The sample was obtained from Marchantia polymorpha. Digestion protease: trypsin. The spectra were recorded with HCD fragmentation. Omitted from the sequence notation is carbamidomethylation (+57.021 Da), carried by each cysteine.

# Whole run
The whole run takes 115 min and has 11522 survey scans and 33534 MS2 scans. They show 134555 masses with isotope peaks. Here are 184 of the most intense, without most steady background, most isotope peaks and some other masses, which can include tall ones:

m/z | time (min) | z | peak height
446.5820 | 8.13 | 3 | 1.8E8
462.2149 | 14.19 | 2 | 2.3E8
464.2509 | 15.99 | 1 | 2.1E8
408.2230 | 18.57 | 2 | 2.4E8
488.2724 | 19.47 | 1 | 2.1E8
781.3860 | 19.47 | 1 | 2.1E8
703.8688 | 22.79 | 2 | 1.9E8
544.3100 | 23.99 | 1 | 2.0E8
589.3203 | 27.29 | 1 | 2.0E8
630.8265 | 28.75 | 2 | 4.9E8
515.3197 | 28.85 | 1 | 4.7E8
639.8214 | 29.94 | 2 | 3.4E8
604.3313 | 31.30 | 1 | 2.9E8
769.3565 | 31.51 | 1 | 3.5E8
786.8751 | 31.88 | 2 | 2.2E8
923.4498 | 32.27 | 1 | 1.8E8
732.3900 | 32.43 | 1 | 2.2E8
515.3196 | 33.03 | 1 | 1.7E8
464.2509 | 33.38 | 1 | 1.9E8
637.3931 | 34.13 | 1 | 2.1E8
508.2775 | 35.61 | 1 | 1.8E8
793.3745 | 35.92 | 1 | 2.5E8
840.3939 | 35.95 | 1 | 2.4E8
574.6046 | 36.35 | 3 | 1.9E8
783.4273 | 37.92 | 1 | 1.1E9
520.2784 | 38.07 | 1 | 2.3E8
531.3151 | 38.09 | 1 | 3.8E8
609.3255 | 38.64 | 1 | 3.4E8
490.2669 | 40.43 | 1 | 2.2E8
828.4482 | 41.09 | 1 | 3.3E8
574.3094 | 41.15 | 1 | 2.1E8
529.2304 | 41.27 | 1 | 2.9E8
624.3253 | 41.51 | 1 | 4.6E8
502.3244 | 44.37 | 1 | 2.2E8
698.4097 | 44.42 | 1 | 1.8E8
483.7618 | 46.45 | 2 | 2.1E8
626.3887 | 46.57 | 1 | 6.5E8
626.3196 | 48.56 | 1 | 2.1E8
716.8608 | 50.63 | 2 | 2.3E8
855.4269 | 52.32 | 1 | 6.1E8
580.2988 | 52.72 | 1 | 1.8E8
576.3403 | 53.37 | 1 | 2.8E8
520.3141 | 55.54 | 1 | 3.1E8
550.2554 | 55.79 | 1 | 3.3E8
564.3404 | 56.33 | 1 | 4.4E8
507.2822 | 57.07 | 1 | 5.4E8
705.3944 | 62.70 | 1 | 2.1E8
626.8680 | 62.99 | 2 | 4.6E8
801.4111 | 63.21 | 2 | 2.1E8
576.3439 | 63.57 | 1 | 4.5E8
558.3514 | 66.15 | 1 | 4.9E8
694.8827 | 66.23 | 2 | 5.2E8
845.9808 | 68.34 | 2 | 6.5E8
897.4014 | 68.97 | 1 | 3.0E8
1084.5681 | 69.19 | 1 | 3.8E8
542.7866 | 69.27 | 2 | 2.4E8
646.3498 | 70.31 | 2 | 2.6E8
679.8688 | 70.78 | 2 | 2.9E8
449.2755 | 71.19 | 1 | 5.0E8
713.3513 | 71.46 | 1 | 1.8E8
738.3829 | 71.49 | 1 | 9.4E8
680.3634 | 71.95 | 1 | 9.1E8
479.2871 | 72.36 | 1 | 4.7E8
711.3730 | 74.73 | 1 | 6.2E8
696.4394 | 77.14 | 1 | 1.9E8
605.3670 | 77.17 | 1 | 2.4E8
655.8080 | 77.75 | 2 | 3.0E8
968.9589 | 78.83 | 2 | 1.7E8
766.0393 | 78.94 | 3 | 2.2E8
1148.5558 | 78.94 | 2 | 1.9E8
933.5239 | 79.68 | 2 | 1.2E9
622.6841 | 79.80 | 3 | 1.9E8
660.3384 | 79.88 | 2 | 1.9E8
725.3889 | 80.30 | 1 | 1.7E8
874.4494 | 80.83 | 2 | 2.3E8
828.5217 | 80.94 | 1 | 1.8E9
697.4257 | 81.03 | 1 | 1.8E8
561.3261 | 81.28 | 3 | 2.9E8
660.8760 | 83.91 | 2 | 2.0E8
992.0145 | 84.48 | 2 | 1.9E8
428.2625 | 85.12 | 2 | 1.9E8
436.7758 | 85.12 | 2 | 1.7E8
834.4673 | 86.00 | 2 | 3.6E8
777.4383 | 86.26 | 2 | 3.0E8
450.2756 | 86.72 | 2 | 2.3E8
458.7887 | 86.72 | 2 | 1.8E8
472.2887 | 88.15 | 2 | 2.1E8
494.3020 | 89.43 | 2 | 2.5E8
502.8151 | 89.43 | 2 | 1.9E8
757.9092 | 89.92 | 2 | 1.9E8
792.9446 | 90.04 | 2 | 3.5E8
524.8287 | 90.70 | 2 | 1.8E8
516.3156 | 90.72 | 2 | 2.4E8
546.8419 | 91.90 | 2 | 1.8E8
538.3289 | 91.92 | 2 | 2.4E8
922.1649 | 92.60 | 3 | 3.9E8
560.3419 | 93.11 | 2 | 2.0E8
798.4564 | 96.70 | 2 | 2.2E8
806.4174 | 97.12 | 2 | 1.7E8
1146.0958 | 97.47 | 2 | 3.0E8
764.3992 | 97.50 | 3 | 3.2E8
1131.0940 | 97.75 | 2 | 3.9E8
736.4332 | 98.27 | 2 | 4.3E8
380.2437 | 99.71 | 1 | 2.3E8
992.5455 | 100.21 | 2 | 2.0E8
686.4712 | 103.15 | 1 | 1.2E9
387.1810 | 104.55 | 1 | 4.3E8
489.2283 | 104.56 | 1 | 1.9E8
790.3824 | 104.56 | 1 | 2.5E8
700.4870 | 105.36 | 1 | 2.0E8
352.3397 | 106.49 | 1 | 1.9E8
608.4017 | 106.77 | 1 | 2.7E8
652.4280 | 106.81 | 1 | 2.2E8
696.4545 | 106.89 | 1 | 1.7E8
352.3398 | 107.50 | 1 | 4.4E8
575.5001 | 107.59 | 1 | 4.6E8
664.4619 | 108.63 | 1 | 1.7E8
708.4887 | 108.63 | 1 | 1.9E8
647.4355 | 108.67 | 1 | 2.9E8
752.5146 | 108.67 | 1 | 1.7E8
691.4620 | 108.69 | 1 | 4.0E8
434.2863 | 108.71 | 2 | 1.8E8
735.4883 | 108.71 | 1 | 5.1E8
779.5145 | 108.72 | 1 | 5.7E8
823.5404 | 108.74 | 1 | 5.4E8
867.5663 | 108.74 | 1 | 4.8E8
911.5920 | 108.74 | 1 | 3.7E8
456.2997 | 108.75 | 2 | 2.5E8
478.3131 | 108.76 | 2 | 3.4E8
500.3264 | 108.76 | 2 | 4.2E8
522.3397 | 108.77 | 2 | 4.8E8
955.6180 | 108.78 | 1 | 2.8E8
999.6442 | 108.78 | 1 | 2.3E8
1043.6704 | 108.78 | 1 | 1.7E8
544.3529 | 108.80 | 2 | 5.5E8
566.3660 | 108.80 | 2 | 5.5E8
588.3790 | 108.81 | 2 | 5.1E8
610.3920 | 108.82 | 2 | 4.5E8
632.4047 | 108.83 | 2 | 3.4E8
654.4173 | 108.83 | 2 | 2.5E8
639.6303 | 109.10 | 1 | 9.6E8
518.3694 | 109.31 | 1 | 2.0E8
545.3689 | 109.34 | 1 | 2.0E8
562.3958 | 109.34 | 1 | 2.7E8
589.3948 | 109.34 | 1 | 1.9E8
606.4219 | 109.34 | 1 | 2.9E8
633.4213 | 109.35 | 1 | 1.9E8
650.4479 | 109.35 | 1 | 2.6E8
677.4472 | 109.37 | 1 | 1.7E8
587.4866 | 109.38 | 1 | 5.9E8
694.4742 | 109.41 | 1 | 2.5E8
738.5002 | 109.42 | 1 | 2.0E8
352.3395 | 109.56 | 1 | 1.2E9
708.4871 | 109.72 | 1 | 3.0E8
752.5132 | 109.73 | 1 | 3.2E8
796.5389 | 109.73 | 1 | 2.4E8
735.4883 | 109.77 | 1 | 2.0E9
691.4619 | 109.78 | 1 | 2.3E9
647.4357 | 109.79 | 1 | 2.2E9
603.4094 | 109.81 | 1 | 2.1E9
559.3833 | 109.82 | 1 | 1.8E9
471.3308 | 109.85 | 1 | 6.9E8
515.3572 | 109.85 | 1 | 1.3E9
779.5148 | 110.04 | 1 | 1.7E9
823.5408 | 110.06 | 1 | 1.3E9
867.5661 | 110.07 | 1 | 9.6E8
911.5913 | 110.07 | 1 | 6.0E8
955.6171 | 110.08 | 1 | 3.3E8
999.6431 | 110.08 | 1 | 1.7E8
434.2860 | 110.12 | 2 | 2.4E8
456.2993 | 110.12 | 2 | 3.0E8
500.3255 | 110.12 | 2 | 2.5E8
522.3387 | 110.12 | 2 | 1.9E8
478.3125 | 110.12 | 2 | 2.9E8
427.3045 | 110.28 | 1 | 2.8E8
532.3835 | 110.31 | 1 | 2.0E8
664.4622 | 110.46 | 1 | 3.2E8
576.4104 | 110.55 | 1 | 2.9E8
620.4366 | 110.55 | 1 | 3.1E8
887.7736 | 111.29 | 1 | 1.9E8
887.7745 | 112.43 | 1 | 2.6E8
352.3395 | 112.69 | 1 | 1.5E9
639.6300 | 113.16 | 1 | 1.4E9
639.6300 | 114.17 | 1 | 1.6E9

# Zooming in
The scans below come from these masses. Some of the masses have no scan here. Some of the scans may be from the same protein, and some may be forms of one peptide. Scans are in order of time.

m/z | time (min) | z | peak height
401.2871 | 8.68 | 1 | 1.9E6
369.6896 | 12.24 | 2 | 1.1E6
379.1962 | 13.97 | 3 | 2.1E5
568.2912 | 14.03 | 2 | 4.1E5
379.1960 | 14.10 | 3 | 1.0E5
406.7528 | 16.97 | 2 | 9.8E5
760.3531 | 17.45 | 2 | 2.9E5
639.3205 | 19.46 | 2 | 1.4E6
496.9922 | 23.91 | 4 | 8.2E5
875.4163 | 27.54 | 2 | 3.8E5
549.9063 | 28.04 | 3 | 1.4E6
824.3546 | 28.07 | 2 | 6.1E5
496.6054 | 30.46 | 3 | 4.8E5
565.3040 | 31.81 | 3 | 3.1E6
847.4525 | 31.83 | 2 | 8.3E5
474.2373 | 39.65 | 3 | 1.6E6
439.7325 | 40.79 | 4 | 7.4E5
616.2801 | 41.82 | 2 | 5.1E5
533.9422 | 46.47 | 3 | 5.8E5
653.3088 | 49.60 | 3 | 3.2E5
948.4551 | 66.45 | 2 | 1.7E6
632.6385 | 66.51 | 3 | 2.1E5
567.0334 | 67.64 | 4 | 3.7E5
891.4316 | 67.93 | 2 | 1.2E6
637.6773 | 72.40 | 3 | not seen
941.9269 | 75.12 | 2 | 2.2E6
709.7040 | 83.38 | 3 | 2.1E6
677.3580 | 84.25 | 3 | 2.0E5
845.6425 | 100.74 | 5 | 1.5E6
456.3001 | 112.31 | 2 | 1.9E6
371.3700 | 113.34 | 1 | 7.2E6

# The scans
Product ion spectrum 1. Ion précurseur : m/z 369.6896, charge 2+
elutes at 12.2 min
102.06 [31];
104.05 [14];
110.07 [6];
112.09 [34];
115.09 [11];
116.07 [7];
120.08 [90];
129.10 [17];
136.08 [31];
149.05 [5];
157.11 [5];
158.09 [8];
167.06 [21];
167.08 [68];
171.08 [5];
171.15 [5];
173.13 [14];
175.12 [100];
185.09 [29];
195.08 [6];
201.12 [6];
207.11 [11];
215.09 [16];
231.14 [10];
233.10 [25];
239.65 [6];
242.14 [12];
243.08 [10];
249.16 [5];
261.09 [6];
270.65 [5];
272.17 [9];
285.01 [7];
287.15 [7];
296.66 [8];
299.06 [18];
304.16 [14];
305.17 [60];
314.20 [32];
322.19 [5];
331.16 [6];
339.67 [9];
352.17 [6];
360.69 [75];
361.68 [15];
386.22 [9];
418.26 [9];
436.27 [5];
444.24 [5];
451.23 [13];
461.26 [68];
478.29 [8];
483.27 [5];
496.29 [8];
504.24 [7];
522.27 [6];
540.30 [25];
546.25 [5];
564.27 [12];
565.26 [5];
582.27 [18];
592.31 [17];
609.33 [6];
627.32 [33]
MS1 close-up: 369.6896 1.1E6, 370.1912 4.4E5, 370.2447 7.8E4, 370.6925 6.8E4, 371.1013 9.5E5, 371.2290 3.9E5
Marked peaks: no ion series assigned
First choice: no peptide assigned

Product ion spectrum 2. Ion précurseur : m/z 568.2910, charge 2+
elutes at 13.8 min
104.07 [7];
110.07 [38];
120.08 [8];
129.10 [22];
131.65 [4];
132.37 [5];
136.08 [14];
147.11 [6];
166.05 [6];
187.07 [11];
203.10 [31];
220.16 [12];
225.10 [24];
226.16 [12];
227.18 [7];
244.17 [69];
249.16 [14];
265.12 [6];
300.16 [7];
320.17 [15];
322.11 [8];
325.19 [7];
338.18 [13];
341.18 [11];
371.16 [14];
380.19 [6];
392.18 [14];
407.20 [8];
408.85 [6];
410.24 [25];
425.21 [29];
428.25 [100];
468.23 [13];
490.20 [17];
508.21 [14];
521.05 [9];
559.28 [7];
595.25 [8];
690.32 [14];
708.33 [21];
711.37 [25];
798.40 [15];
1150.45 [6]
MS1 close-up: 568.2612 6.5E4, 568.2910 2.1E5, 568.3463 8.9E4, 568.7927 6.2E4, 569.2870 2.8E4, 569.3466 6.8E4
Marked peaks: 147.11 is y1+ | 244.17 is y2+ | 428.25 is y4+ | 711.37 is y7+ | 798.40 is y8+ | 468.23 is y9++ | 338.18 is b3+ | 425.21 is b4+ | 708.33 is b7+ | 129.10 is y1-H2O+ | 226.16 is y2-H2O+ | 410.24 is y4-H2O+ | 320.17 is b3-H2O+ | 407.20 is b4-H2O+ | 690.32 is b7-H2O+ | 559.28 is parent-H2O++ | 187.07 is int(AD) | 225.10 is int(SH) | 371.16 is int(SPAD) | 110.07 is imm H
First choice: LSHSPADPSPK
Reliability: almost certain
Source protein: Uncharacterized protein (Mp_1g22270, A0AAF6AT26)

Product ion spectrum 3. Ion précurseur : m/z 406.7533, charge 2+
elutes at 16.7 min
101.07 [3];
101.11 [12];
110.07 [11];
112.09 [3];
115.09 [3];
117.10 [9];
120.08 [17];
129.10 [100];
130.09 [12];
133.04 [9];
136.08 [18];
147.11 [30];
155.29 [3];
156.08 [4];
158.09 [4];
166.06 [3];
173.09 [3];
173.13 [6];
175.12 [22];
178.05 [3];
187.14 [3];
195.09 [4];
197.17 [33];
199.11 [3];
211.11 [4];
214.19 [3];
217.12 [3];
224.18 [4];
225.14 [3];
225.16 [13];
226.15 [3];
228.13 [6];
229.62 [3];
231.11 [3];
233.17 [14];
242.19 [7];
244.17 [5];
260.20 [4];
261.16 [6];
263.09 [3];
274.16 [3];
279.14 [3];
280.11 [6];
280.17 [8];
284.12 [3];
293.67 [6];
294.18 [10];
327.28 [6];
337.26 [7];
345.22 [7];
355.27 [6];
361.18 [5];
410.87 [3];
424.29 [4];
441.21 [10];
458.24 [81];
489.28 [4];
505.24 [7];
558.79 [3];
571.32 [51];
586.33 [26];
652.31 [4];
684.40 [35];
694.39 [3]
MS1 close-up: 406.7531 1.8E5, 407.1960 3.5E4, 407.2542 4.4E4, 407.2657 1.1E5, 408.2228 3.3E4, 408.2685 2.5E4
Marked peaks: 175.12 is y1+ | 361.18 is y3+ | 458.24 is y4+ | 229.62 is y4++ | 571.32 is y5+ | 684.40 is y6+ | 242.19 is b2+ | 355.27 is b3+ | 158.09 is y1-NH3+ | 441.21 is y4-NH3+ | 224.18 is b2-H2O+ | 225.16 is b2-NH3+ | 337.26 is b3-H2O+ | 101.11 is a1+ | 214.19 is a2+ | 327.28 is a3+ | 284.12 is int(PGE) | 112.09 is imm R-NH3
First choice: KIIPGER
Reliability: almost certain
Source protein: Uncharacterized protein (Mp_1g22270, A0AAF6AT26)

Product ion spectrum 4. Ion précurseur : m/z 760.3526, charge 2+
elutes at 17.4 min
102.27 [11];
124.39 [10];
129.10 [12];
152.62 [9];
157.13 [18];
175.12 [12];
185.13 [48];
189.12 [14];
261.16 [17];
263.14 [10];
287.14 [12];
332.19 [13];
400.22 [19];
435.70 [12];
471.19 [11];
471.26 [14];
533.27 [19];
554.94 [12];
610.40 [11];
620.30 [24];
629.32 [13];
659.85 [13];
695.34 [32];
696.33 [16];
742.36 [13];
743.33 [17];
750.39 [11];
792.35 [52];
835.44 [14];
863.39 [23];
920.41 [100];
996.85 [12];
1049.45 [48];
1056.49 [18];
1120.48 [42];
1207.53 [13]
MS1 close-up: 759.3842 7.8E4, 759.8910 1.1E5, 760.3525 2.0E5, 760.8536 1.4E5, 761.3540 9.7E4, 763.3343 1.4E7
Marked peaks: 261.16 is y3+ | 332.19 is y4+ | 533.27 is y7+ | 620.30 is y8+ | 792.35 is y10+ | 863.39 is y11+ | 920.41 is y12+ | 1049.45 is y13+ | 1207.53 is y15+ | 185.13 is b2+ | 400.22 is b5+ | 471.26 is b6+ | 129.10 is y1-H2O+ | 157.13 is a2+ | 287.14 is int(AAGS)
First choice: LAAGSAEGAGDSGGSAGGK
Reliability: almost certain
Source protein: JmjC domain-containing protein (Mp_3g07610, A0AAF6AYF2)

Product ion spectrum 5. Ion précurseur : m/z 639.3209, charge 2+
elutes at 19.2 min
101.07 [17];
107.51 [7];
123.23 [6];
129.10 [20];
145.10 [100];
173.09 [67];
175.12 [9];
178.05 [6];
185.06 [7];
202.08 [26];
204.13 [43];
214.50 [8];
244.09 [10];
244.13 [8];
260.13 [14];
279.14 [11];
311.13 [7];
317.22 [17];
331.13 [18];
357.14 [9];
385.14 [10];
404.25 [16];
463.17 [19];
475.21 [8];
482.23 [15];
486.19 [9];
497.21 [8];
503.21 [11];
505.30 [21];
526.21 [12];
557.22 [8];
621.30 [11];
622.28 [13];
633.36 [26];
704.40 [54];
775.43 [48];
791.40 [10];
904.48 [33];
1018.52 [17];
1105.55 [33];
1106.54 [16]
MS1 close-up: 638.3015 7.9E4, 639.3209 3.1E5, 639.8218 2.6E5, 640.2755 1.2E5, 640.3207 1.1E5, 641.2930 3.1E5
Marked peaks: 204.13 is y2+ | 317.22 is y3+ | 404.25 is y4+ | 505.30 is y5+ | 633.36 is y6+ | 704.40 is y7+ | 775.43 is y8+ | 904.48 is y9+ | 1018.52 is y10+ | 1105.55 is y11+ | 173.09 is b2+ | 260.13 is b3+ | 503.21 is b5+ | 129.10 is y1-H2O+ | 357.14 is b4-NH3+ | 486.19 is b5-NH3+ | 557.22 is b6-NH3+ | 145.10 is a2+ | 475.21 is a5+ | 202.08 is int(SN) | 244.09 is int(NE) | 331.13 is int(SNE) | 101.07 is imm Q
First choice: TASNEAAQTSIGK
Reliability: almost certain
Source protein: eIF-4F 25 kDa subunit (AXG93_3016s1100, A0A176WBP8)

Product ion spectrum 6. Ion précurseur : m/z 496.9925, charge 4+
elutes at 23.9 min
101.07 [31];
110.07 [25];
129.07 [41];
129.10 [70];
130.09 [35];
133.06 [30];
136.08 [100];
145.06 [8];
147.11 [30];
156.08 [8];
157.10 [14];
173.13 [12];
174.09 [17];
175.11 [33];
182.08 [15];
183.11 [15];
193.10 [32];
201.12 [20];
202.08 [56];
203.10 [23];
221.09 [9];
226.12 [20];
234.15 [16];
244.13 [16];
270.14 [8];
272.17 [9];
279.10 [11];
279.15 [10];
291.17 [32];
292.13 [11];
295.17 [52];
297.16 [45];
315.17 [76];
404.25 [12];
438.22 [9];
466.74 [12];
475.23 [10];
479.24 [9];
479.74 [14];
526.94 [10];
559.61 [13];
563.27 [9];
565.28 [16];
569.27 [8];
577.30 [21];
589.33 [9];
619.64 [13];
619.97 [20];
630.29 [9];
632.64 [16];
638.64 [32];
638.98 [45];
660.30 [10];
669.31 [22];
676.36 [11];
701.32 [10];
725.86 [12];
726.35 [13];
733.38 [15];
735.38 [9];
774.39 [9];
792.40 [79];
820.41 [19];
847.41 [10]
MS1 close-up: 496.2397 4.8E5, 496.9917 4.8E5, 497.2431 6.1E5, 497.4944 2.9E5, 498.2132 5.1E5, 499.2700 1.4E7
Marked peaks: 147.11 is y1+ | 234.15 is y2+ | 291.17 is y3+ | 404.25 is y4+ | 589.33 is y6+ | 295.17 is y6++ | 676.36 is y7+ | 733.38 is y8+ | 820.41 is y9+ | 479.24 is y10++ | 669.31 is y14++ | 725.86 is y15++ | 526.94 is y16+++ | 847.41 is y17++ | 565.28 is y17+++ | 619.64 is y18+++ | 638.64 is y19+++ | 129.07 is b2+ | 292.13 is b3+ | 129.10 is y1-H2O+ | 130.09 is y1-NH3+ | 563.27 is y12-H2O++ | 660.30 is y14-H2O++ | 101.07 is a2+ | 145.06 is int(SG) | 193.10 is int(GY-CO) | 202.08 is int(GSG) | 221.09 is int(GY) | 244.13 is int(DK) | 279.10 is int(YD) | 110.07 is imm H | 136.08 is imm Y | 619.97 is y18+++ M+1 | 638.98 is y19+++ M+1 | 726.35 is y15++ M+1
First choice: AGYDKLGHEGHSGSGQLGSK
Reliability: almost certain
Source protein: Uncharacterized protein (Mp_1g22270, A0AAF6AT26)

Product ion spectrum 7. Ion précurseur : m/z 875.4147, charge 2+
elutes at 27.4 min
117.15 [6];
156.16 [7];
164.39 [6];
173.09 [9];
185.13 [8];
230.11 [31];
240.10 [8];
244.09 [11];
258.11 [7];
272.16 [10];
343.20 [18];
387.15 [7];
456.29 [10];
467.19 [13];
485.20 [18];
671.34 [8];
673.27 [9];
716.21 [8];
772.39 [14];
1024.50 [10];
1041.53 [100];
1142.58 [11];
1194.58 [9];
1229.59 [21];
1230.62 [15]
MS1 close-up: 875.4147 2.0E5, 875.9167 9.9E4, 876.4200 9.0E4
Marked peaks: 230.11 is y2+ | 671.34 is y6+ | 772.39 is y7+ | 1041.53 is y10+ | 1142.58 is y11+ | 1229.59 is y12+ | 1024.50 is y10-NH3+ | 244.09 is b3-H2O+ | 173.09 is int(TA)
First choice: SSSSTASTPTATRPSTPN
Reliability: highly likely
Source protein: Uncharacterized protein (Mp_1g22270, A0AAF6AT26)

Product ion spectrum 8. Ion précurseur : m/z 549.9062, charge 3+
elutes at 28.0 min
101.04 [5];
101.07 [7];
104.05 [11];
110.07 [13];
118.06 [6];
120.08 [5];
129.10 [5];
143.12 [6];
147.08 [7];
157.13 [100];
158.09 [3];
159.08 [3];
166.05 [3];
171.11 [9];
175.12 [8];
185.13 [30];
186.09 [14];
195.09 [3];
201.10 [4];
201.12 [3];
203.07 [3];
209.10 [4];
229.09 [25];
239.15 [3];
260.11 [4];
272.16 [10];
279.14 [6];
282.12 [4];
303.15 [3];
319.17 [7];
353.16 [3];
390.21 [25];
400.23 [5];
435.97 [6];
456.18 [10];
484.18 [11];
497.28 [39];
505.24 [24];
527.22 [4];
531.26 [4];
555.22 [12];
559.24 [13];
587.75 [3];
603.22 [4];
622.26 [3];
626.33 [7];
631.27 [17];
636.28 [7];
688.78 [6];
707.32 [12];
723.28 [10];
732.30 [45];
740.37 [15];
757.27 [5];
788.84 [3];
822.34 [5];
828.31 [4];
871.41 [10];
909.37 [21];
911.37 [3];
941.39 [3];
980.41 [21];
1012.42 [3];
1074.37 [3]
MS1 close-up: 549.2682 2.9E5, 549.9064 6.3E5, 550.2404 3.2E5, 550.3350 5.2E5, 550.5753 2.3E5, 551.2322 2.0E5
Marked peaks: 175.12 is y1+ | 319.17 is y3+ | 390.21 is y4+ | 505.24 is y5+ | 636.28 is y6+ | 707.32 is y7+ | 822.34 is y8+ | 909.37 is y9+ | 980.41 is y10+ | 559.24 is y11++ | 587.75 is y12++ | 631.27 is y13++ | 688.78 is y14++ | 732.30 is y15++ | 788.84 is y16++ | 185.13 is b2+ | 272.16 is b3+ | 941.39 is b10+ | 158.09 is y1-NH3+ | 622.26 is y13-H2O++ | 723.28 is y15-H2O++ | 157.13 is a2+ | 159.08 is int(AS) | 195.09 is int(GH) | 201.12 is int(LS) | 203.07 is int(SD) | 209.10 is int(HA) | 282.12 is int(SGH) | 353.16 is int(SGHA) | 104.05 is imm M | 110.07 is imm H
First choice: ALSDSGHASDAMDASGR
Reliability: almost certain
Source protein: Uncharacterized protein (Mp_1g22270, A0AAF6AT26)

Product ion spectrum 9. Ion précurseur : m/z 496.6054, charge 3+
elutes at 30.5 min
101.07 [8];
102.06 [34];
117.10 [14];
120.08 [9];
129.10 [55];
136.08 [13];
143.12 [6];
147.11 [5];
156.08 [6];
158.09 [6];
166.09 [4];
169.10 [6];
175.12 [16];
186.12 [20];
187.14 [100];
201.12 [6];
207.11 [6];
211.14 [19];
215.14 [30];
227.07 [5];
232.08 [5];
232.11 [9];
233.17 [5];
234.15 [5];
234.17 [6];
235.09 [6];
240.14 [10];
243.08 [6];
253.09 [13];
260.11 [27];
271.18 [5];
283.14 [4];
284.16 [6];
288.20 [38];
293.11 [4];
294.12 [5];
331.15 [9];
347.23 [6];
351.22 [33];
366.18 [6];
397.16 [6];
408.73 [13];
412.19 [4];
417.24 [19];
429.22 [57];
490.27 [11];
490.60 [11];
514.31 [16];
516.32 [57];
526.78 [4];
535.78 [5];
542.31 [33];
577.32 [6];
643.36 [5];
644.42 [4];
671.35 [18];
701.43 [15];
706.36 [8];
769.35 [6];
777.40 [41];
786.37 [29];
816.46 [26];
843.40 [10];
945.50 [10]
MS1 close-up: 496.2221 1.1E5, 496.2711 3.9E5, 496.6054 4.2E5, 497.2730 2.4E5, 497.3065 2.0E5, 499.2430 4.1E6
Marked peaks: 175.12 is y1+ | 288.20 is y2+ | 417.24 is y3+ | 516.32 is y4+ | 644.42 is y5+ | 701.43 is y6+ | 351.22 is y6++ | 816.46 is y7+ | 408.73 is y7++ | 945.50 is y8+ | 158.09 is b3++ | 429.22 is b4+ | 542.31 is b5+ | 671.35 is b6+ | 786.37 is b7+ | 843.40 is b8+ | 535.78 is b10++ | 271.18 is y2-NH3+ | 412.19 is b4-NH3+ | 769.35 is b7-NH3+ | 526.78 is b10-H2O++ | 514.31 is a5+ | 643.36 is a6+ | 490.27 is parent-H2O+++ | 490.60 is parent-NH3+++ | 186.12 is int(GK) | 102.06 is imm E
First choice: RASNIEDGKVELR as its M+1 isotope
Reliability: almost certain
Source protein: Uncharacterized protein (Mp_1g22270, A0AAF6AT26)

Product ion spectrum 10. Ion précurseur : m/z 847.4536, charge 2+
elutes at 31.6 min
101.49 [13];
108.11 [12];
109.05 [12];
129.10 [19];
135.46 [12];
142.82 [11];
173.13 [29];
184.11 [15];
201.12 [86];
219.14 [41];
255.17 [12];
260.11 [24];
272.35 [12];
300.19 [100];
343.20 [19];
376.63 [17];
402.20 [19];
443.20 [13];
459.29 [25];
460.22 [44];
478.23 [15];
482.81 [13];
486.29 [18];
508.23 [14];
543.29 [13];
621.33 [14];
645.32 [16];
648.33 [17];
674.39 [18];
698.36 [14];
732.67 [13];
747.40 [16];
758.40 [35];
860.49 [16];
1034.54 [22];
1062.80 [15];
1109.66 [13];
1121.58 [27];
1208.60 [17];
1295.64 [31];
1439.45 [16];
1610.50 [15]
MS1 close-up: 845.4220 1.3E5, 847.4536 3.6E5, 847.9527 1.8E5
Marked peaks: 459.29 is y4+ | 674.39 is y7+ | 860.49 is y9+ | 1034.54 is y11+ | 1121.58 is y12+ | 1208.60 is y13+ | 1295.64 is y14+ | 648.33 is y14++ | 201.12 is b2+ | 300.19 is b3+ | 486.29 is b5+ | 747.40 is b8+ | 129.10 is y1-H2O+ | 173.13 is a2+
First choice: SLVVSSSSSVSGGTPSKK
Reliability: almost certain
Source protein: Uncharacterized protein (Mp_1g22270, A0AAF6AT26)

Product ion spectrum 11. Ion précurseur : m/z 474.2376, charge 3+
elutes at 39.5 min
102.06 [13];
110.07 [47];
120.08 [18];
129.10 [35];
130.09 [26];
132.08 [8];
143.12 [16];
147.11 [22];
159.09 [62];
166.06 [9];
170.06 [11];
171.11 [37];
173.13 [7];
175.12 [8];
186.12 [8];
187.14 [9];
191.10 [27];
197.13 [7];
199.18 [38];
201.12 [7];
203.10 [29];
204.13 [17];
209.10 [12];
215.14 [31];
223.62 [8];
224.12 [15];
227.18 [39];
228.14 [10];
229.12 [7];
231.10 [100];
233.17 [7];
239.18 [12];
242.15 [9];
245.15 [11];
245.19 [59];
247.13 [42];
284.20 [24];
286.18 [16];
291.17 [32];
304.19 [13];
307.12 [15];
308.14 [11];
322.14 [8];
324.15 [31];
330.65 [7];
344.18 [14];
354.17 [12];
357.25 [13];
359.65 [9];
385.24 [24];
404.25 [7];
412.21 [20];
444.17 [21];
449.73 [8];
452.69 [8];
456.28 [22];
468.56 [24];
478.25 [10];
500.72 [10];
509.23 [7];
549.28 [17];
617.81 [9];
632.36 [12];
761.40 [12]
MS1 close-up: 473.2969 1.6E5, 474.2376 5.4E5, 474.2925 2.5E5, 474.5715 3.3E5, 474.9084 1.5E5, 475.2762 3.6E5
Marked peaks: 147.11 is y1+ | 204.13 is y2+ | 291.17 is y3+ | 404.25 is y4+ | 632.36 is y6+ | 761.40 is y7+ | 449.73 is y8++ | 478.25 is y9++ | 549.28 is y11++ | 617.81 is y12++ | 412.21 is y12+++ | 324.15 is b2+ | 330.65 is b6++ | 452.69 is b8++ | 509.23 is b9++ | 129.10 is y1-H2O+ | 130.09 is y1-NH3+ | 186.12 is y2-H2O+ | 468.56 is parent-NH3+++ | 102.06 is imm E | 110.07 is imm H | 159.09 is imm W
First choice: WHAAGHEDLLSGK
Reliability: almost certain
Source protein: Uncharacterized protein (Mp_1g22270, A0AAF6AT26)

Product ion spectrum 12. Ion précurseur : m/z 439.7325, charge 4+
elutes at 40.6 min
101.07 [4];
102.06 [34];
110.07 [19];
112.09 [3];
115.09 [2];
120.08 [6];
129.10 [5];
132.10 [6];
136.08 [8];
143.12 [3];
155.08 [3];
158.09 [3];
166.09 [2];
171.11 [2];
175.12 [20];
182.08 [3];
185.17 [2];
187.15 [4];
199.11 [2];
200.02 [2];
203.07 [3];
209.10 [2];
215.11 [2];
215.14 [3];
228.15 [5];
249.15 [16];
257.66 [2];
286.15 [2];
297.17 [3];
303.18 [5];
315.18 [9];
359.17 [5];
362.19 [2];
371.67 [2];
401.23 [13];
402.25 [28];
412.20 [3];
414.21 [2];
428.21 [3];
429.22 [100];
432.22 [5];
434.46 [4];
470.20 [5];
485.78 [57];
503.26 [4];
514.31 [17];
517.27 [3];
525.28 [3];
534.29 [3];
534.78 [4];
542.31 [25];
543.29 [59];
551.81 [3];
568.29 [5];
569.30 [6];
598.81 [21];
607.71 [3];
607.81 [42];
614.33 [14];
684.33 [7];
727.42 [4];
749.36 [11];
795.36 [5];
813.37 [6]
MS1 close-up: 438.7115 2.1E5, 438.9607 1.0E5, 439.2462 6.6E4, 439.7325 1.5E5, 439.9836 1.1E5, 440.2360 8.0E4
Marked peaks: 175.12 is y1+ | 303.18 is y2+ | 402.25 is y3+ | 517.27 is y4+ | 614.33 is y5+ | 727.42 is y6+ | 485.78 is y8++ | 543.29 is y9++ | 607.81 is y10++ | 228.15 is b2+ | 315.18 is b3+ | 158.09 is b3++ | 429.22 is b4+ | 215.11 is b4++ | 542.31 is b5+ | 286.15 is y2-NH3+ | 534.29 is y9-H2O++ | 534.78 is y9-NH3++ | 598.81 is y10-H2O++ | 297.17 is b3-H2O+ | 412.20 is b4-NH3+ | 525.28 is b5-NH3+ | 401.23 is a4+ | 514.31 is a5+ | 203.07 is int(DS) | 359.17 is int(DSR) | 101.07 is imm Q | 102.06 is imm E | 112.09 is imm R-NH3
First choice: RASNIEDSRIPDVQR
Reliability: almost certain
Source protein: Uncharacterized protein (Mp_1g22270, A0AAF6AT26)

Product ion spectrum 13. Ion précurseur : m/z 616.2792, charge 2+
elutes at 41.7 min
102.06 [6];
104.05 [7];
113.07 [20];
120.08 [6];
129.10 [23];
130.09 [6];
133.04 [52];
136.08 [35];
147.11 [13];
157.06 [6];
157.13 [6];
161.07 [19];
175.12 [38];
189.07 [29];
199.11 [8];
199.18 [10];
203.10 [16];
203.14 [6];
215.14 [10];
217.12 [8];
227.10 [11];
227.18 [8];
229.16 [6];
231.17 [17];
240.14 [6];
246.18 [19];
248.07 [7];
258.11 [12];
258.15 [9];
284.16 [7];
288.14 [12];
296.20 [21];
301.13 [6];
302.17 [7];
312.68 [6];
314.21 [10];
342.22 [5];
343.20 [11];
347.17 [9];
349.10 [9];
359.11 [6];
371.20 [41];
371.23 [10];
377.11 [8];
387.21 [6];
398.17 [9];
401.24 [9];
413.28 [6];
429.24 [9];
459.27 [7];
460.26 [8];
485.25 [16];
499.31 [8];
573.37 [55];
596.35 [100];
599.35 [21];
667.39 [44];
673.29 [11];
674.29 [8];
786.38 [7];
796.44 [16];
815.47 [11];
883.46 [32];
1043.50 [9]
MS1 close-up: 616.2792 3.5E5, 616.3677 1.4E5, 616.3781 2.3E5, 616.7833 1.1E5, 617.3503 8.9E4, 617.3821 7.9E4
Marked peaks: 175.12 is y1+ | 596.35 is y5+ | 667.39 is y6+ | 796.44 is y7+ | 883.46 is y8+ | 1043.50 is y9+ | 189.07 is b2+ | 349.10 is b3+ | 161.07 is a2+ | 359.11 is int(CSE-H2O) | 377.11 is int(CSE) | 102.06 is imm E | 104.05 is imm M | 133.04 is imm C(cam)
First choice: GMCSEAPPNLR
Reliability: almost certain
Source protein: Uncharacterized protein (Mp_1g22270, A0AAF6AT26)

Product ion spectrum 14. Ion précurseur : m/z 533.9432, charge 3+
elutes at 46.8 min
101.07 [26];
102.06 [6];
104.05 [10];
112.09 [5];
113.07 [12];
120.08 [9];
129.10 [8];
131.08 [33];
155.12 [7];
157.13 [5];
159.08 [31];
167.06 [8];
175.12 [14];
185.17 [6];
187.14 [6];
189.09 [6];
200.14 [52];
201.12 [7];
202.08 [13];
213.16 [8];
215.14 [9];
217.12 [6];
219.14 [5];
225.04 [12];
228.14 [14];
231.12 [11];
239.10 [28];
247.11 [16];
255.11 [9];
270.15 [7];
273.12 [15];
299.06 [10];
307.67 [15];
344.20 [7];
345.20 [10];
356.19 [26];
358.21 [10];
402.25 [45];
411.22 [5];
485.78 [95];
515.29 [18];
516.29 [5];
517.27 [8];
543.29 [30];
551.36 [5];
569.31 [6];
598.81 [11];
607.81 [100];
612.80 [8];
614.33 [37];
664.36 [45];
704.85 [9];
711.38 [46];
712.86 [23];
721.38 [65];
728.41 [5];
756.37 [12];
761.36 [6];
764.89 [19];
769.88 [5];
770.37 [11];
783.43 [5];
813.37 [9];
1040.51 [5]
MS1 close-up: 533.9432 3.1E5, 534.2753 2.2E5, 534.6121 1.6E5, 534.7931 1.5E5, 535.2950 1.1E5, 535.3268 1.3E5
Compared with scan 12, this peptide measures about 156.09 Da lighter. Shared peaks include that scan's y1+, y3+, y4+, y5+, y8++, y9++ and y10++. Moved by the same mass: that scan's b4+ to 273.12 (b3+ here).
Marked peaks: 175.12 is y1+ | 402.25 is y3+ | 517.27 is y4+ | 614.33 is y5+ | 307.67 is y5++ | 485.78 is y8++ | 543.29 is y9++ | 607.81 is y10++ | 664.36 is y11++ | 721.38 is y12++ | 764.89 is y13++ | 159.08 is b2+ | 273.12 is b3+ | 598.81 is y10-H2O++ | 712.86 is y12-NH3++ | 756.37 is y13-NH3++ | 255.11 is b3-H2O+ | 131.08 is a2+ | 200.14 is int(NI-CO) | 202.08 is int(SN) | 228.14 is int(NI) | 101.07 is imm Q | 102.06 is imm E | 112.09 is imm R-NH3
First choice: ASNIEDSRIPDVQR
Reliability: almost certain
Source protein: Uncharacterized protein (Mp_1g22270, A0AAF6AT26)

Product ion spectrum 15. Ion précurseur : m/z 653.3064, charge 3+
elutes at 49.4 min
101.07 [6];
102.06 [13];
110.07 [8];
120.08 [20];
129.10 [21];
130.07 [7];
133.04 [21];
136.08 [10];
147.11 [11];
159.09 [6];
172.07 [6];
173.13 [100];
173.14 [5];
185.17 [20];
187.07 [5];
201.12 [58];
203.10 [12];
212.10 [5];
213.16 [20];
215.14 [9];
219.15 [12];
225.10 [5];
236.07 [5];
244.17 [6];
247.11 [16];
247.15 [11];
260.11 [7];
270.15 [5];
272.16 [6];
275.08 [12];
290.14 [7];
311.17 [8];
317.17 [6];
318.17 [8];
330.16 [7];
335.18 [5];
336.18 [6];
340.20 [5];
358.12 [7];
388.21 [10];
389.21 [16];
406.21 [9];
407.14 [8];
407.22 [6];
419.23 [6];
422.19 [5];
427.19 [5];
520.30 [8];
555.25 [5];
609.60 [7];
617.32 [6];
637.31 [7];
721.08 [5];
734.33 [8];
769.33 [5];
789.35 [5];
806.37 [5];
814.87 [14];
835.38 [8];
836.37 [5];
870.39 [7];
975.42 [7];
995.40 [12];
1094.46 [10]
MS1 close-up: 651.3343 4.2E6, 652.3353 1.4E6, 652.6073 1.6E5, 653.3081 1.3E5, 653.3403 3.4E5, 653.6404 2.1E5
Marked peaks: 203.10 is y2+ | 290.14 is y3+ | 427.19 is y4+ | 555.25 is y5+ | 789.35 is y7+ | 975.42 is y9+ | 814.87 is y14++ | 201.12 is b2+ | 330.16 is b3+ | 335.18 is b6++ | 806.37 is y14-NH3++ | 870.39 is y15-H2O++ | 173.13 is a2+ | 101.07 is imm Q | 102.06 is imm E | 110.07 is imm H | 136.08 is imm Y | 159.09 is imm W
First choice: SLEPNKWQGEAYQHSPS
Reliability: almost certain
Source protein: Uncharacterized protein (Mp_1g22270, A0AAF6AT26)

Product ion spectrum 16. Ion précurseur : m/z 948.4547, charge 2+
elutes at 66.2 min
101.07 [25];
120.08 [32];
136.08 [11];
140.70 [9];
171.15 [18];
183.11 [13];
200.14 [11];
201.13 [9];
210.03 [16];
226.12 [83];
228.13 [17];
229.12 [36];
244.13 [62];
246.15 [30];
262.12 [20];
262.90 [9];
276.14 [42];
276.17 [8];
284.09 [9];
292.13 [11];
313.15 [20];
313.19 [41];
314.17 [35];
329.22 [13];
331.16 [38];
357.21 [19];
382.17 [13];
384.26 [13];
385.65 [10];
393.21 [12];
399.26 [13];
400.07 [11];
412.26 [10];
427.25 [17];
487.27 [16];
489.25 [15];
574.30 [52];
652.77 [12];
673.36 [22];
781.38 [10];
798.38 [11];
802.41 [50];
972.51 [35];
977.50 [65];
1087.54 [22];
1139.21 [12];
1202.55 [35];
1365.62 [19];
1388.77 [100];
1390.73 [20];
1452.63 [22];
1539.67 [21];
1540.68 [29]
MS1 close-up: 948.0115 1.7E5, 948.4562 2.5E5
Marked peaks: 331.16 is y3+ | 487.27 is y4+ | 574.30 is y5+ | 673.36 is y6+ | 802.41 is y7+ | 972.51 is y9+ | 1087.54 is y10+ | 1202.55 is y11+ | 1365.62 is y12+ | 1539.67 is y14+ | 244.13 is b3+ | 357.21 is b4+ | 313.15 is y3-H2O+ | 226.12 is b3-H2O+ | 329.22 is a4+ | 136.08 is imm Y | 1540.68 is y14+ M+1
First choice: GSVISSYDDGIEVSRPTN
Reliability: almost certain
Source protein: Uncharacterized protein (Mp_1g22270, A0AAF6AT26)

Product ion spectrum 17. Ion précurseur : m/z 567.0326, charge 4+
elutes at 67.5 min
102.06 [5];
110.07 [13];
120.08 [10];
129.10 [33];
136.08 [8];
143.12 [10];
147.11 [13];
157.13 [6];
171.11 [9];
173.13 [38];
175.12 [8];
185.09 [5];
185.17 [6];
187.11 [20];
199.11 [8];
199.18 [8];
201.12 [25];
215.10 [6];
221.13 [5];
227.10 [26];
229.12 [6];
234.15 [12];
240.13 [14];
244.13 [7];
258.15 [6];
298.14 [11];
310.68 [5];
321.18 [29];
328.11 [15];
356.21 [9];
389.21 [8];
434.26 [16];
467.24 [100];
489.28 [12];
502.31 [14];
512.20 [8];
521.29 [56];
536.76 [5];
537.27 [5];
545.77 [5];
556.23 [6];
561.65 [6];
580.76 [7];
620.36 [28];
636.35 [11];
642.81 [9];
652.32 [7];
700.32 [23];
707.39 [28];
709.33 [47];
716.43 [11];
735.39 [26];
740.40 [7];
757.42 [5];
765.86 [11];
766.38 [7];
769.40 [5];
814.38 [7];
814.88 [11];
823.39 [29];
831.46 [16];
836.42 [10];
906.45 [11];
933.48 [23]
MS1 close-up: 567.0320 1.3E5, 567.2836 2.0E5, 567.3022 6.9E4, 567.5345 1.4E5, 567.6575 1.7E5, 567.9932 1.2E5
Marked peaks: 147.11 is y1+ | 234.15 is y2+ | 321.18 is y3+ | 434.26 is y4+ | 521.29 is y5+ | 620.36 is y6+ | 310.68 is y6++ | 735.39 is y7+ | 537.27 is y15+++ | 258.15 is b2+ | 769.40 is b6+ | 906.45 is b7+ | 545.77 is b9++ | 709.33 is b12++ | 765.86 is b13++ | 823.39 is b14++ | 129.10 is y1-H2O+ | 240.13 is b2-H2O+ | 536.76 is b9-H2O++ | 642.81 is b11-H2O++ | 700.32 is b12-H2O++ | 814.38 is b14-H2O++ | 814.88 is b14-NH3++ | 102.06 is a1+ | 185.09 is int(PS) | 187.11 is int(VS) | 215.10 is int(DV) | 229.12 is int(DL) | 328.11 is int(PDD) | 512.20 is int(PSPDD) | 556.23 is int(PDDLD) | 110.07 is imm H | 120.08 is imm F
First choice: EKHNFLHPSPDDLDVSLSSK
Reliability: almost certain
Source protein: Uncharacterized protein (Mp_1g22270, A0AAF6AT26)
Apparently also in the isolation window: SLPEAFGGLSR, charge 2, m/z 567.30; its peaks: 175.12 is y1+ | 201.12 is b2+ | 489.28 is y5+ | 636.35 is y6+ | 707.39 is y7+ | 836.42 is y8+ | 933.48 is y9+

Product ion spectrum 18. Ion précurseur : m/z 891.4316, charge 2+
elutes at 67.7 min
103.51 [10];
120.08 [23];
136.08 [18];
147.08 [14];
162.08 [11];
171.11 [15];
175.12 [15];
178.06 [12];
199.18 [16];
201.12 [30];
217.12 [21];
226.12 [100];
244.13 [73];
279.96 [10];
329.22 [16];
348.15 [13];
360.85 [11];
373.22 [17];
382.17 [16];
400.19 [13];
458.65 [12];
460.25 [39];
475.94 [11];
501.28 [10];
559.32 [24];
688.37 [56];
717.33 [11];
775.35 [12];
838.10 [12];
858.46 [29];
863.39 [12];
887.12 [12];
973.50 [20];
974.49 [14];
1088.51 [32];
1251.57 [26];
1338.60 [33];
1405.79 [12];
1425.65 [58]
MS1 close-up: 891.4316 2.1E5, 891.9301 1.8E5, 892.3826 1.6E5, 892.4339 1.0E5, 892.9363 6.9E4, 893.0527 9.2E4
Relative to scan 16, this peptide measures about 114.05 Da lighter. Recurring here: that scan's b3+. Moved by the same mass: that scan's y3+ to 217.12 (y2+ here), y4+ to 373.22 (y3+ here), y5+ to 460.25 (y4+ here), y6+ to 559.32 (y5+ here), y7+ to 688.37 (y6+ here).
Marked peaks: 217.12 is y2+ | 373.22 is y3+ | 460.25 is y4+ | 559.32 is y5+ | 688.37 is y6+ | 858.46 is y8+ | 973.50 is y9+ | 1088.51 is y10+ | 1251.57 is y11+ | 1338.60 is y12+ | 1425.65 is y13+ | 244.13 is b3+ | 226.12 is b3-H2O+ | 171.11 is int(GI) | 201.12 is int(IS) | 136.08 is imm Y
First choice: GSVISSYDDGIEVSRPT
Reliability: almost certain
Source protein: Uncharacterized protein (Mp_1g22270, A0AAF6AT26)

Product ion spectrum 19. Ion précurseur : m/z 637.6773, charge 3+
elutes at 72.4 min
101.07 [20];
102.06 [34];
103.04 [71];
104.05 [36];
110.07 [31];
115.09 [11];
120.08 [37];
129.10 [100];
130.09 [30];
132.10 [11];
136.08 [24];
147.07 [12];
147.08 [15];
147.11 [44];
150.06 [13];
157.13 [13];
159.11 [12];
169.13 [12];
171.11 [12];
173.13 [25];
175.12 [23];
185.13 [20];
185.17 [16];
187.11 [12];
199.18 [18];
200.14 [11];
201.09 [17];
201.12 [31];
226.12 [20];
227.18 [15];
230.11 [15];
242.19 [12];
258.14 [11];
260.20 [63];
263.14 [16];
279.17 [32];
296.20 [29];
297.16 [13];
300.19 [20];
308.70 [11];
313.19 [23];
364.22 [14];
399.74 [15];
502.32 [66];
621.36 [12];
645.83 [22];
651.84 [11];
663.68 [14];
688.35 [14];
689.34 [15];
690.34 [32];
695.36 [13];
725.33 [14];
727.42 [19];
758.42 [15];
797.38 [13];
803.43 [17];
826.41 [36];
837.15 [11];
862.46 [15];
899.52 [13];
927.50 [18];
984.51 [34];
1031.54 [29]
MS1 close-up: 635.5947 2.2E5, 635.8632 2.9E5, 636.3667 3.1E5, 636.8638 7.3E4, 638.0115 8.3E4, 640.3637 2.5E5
Marked peaks: 147.11 is y1+ | 260.20 is y2+ | 621.36 is y5+ | 758.42 is y6+ | 984.51 is y8+ | 502.32 is b4+ | 300.19 is b5++ | 727.42 is b6+ | 364.22 is b6++ | 399.74 is b7++ | 927.50 is b8+ | 645.83 is b11++ | 695.36 is b12++ | 826.41 is b14++ | 129.10 is y1-H2O+ | 130.09 is y1-NH3+ | 242.19 is y2-H2O+ | 899.52 is a8+ | 725.33 is int(PEHVFD) | 101.07 is imm Q | 102.06 is imm E | 110.07 is imm H | 120.08 is imm F
First choice: RVFVPQAEPEHVFDIK
Reliability: almost certain
Source protein: Pentacotripeptide-repeat region of PRORP domain-containing protein (AXG93_154s1570, A0A176VJV0)

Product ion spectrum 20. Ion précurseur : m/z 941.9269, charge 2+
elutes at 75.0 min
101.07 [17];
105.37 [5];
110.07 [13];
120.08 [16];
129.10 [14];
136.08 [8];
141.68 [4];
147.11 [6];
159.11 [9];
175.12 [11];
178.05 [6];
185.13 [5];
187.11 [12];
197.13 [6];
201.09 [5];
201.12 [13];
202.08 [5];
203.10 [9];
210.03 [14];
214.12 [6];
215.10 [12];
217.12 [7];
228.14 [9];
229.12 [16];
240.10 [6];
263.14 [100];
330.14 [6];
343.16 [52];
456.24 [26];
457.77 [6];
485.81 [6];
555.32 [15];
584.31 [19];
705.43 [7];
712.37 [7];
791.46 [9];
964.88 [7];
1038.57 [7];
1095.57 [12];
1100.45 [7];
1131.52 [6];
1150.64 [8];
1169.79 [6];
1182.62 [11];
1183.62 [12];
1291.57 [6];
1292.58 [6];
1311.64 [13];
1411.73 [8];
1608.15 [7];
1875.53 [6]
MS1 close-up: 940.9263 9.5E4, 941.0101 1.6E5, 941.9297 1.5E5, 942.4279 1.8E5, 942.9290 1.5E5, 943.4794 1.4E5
Marked peaks: no ion series assigned
First choice: unassigned

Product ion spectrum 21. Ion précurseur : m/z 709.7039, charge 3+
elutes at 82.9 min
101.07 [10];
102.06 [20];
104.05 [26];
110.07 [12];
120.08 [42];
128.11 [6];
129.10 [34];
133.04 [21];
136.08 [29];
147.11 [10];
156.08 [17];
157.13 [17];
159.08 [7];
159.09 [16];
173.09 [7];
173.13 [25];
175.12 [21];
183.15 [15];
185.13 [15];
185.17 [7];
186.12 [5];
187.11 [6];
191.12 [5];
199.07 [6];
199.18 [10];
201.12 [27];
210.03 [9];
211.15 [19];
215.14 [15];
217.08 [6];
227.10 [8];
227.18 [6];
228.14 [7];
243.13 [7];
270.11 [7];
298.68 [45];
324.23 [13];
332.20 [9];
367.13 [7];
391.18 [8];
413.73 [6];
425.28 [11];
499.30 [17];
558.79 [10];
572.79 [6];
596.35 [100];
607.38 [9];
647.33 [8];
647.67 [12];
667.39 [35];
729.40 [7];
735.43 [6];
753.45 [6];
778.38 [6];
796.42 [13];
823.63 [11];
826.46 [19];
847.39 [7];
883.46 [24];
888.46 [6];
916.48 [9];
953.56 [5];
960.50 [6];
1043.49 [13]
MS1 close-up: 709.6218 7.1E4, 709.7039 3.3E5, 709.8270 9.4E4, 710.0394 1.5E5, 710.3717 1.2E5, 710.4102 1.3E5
Compared with scan 13, this peptide measures about 895.55 Da heavier. Shared peaks include that scan's y1+, y5+, y6+, y8+ and y9+.
Marked peaks: 175.12 is y1+ | 499.30 is y4+ | 596.35 is y5+ | 298.68 is y5++ | 667.39 is y6+ | 883.46 is y8+ | 1043.49 is y9+ | 201.12 is b2+ | 607.38 is b6-H2O+ | 173.13 is a2+ | 228.14 is int(VAG) | 324.23 is int(PII) | 425.28 is int(TPII) | 102.06 is imm E | 104.05 is imm M | 133.04 is imm C(cam)
First choice: VTPIITTVAGMCSEAPPNLR
Reliability: highly likely
Source protein: Uncharacterized protein (Mp_1g22270, A0AAF6AT26)

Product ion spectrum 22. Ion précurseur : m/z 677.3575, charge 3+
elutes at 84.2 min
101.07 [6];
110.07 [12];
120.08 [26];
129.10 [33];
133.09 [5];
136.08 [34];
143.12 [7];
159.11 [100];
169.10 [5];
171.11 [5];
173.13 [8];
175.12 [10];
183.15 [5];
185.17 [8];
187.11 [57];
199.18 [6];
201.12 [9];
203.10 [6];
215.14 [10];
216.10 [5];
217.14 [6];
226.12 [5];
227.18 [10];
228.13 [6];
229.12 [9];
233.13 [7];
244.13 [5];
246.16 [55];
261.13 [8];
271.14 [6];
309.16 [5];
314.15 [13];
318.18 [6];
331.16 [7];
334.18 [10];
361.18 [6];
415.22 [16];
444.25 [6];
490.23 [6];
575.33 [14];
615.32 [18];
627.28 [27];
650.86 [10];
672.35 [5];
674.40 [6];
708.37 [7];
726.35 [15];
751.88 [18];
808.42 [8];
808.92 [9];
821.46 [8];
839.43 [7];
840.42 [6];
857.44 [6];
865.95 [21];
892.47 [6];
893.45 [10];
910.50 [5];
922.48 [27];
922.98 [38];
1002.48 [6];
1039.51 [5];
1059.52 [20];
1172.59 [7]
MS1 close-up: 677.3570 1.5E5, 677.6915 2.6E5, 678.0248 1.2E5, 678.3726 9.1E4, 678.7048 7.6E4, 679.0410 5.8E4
Marked peaks: 175.12 is y1+ | 246.16 is y2+ | 361.18 is y3+ | 490.23 is y4+ | 627.28 is y5+ | 314.15 is y5++ | 726.35 is y6+ | 839.43 is y7+ | 1059.52 is y9+ | 1172.59 is y10+ | 650.86 is y11++ | 708.37 is y12++ | 751.88 is y13++ | 808.42 is y14++ | 865.95 is y15++ | 922.48 is y16++ | 615.32 is y16+++ | 187.11 is b2+ | 415.22 is b4+ | 169.10 is b2-H2O+ | 159.11 is a2+ | 143.12 is int(IG-CO) | 171.11 is int(IG) | 173.13 is int(IS-CO) | 201.12 is int(IS) | 229.12 is int(LD) | 244.13 is int(DK) | 331.16 is int(SDK) | 334.18 is int(IGY) | 110.07 is imm H | 136.08 is imm Y | 808.92 is y14++ M+1 | 922.98 is y16++ M+1
First choice: SVLDISDKIGYLVHEDAR
Reliability: almost certain
Source protein: eIF-4F 25 kDa subunit (AXG93_3016s1100, A0A176WBP8)

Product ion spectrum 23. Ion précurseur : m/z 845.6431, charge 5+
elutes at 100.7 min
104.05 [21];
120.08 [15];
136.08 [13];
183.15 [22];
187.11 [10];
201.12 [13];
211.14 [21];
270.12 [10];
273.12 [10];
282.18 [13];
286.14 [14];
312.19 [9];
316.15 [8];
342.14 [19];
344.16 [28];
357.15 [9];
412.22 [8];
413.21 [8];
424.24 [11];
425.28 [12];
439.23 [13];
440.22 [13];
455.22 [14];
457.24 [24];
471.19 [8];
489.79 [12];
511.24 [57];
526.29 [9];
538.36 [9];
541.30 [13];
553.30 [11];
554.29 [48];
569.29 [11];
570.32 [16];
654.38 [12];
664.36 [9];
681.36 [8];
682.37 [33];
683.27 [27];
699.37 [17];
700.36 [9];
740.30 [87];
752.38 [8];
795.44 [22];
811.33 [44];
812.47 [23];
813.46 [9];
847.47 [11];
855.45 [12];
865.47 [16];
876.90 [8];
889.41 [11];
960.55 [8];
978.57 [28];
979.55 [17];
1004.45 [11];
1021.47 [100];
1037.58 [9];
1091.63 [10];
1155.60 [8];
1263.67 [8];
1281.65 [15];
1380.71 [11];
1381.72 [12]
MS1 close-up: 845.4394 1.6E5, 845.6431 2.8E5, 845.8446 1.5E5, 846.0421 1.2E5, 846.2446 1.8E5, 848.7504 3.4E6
Marked peaks: no ion series assigned
First choice: no confident match

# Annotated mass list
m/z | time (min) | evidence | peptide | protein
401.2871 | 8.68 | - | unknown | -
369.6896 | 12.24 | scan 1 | unknown | -
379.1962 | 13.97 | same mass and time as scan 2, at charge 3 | LSHSPADPSPK | Uncharacterized protein (A0AAF6AT26)
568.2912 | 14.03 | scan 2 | LSHSPADPSPK | Uncharacterized protein (A0AAF6AT26)
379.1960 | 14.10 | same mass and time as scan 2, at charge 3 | LSHSPADPSPK | Uncharacterized protein (A0AAF6AT26)
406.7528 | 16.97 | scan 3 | KIIPGER | Uncharacterized protein (A0AAF6AT26)
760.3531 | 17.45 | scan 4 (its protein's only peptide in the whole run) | LAAGSAEGAGDSGGSAGGK | JmjC domain-containing protein (A0AAF6AYF2) (rests on one peptide)
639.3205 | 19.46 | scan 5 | TASNEAAQTSIGK | eIF-4F 25 kDa subunit (A0A176WBP8)
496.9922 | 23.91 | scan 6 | AGYDKLGHEGHSGSGQLGSK | Uncharacterized protein (A0AAF6AT26)
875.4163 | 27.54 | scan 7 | SSSSTASTPTATRPSTPN | Uncharacterized protein (A0AAF6AT26)
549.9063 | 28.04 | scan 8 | ALSDSGHASDAMDASGR | Uncharacterized protein (A0AAF6AT26)
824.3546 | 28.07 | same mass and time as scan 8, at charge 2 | ALSDSGHASDAMDASGR | Uncharacterized protein (A0AAF6AT26)
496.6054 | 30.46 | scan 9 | RASNIEDGKVELR as its M+1 isotope | Uncharacterized protein (A0AAF6AT26)
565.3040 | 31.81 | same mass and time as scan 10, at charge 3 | SLVVSSSSSVSGGTPSKK | Uncharacterized protein (A0AAF6AT26)
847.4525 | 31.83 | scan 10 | SLVVSSSSSVSGGTPSKK | Uncharacterized protein (A0AAF6AT26)
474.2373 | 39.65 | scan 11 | WHAAGHEDLLSGK | Uncharacterized protein (A0AAF6AT26)
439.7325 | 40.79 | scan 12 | RASNIEDSRIPDVQR | Uncharacterized protein (A0AAF6AT26)
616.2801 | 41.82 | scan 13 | GMCSEAPPNLR | Uncharacterized protein (A0AAF6AT26)
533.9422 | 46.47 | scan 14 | ASNIEDSRIPDVQR | Uncharacterized protein (A0AAF6AT26)
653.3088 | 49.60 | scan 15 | SLEPNKWQGEAYQHSPS | Uncharacterized protein (A0AAF6AT26)
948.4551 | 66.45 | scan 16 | GSVISSYDDGIEVSRPTN | Uncharacterized protein (A0AAF6AT26)
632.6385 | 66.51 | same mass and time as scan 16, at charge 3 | GSVISSYDDGIEVSRPTN | Uncharacterized protein (A0AAF6AT26)
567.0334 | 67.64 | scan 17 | EKHNFLHPSPDDLDVSLSSK | Uncharacterized protein (A0AAF6AT26)
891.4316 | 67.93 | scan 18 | GSVISSYDDGIEVSRPT | Uncharacterized protein (A0AAF6AT26)
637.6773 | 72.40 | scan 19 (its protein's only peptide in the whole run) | RVFVPQAEPEHVFDIK | Pentacotripeptide-repeat region of PRORP domain-containing protein (A0A176VJV0) (rests on one peptide)
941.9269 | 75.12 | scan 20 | unknown | -
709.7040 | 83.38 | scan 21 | VTPIITTVAGMCSEAPPNLR | Uncharacterized protein (A0AAF6AT26)
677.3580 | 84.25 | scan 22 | SVLDISDKIGYLVHEDAR | eIF-4F 25 kDa subunit (A0A176WBP8)
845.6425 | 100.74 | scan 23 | unknown | -
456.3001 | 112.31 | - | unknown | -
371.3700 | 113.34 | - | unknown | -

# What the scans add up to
- Scans 2, 3, 6, 7, 8, 9, 10, 11, 12, 13, 14, 15, 16, 17, 18 and 21: 16 peptides of Uncharacterized protein (Mp_1g22270, A0AAF6AT26). These scans cover residues 37-56, 124-134, 213-230, 296-315, 335-351, 382-399, 410-422, 435-469, 621-627, 632-644, 654-668 and 678-697 of its 3161 residues.
- Scans 5 and 22: 2 peptides of eIF-4F 25 kDa subunit (AXG93_3016s1100, A0A176WBP8). These scans cover residues 248-260 and 264-281 of its 293 residues.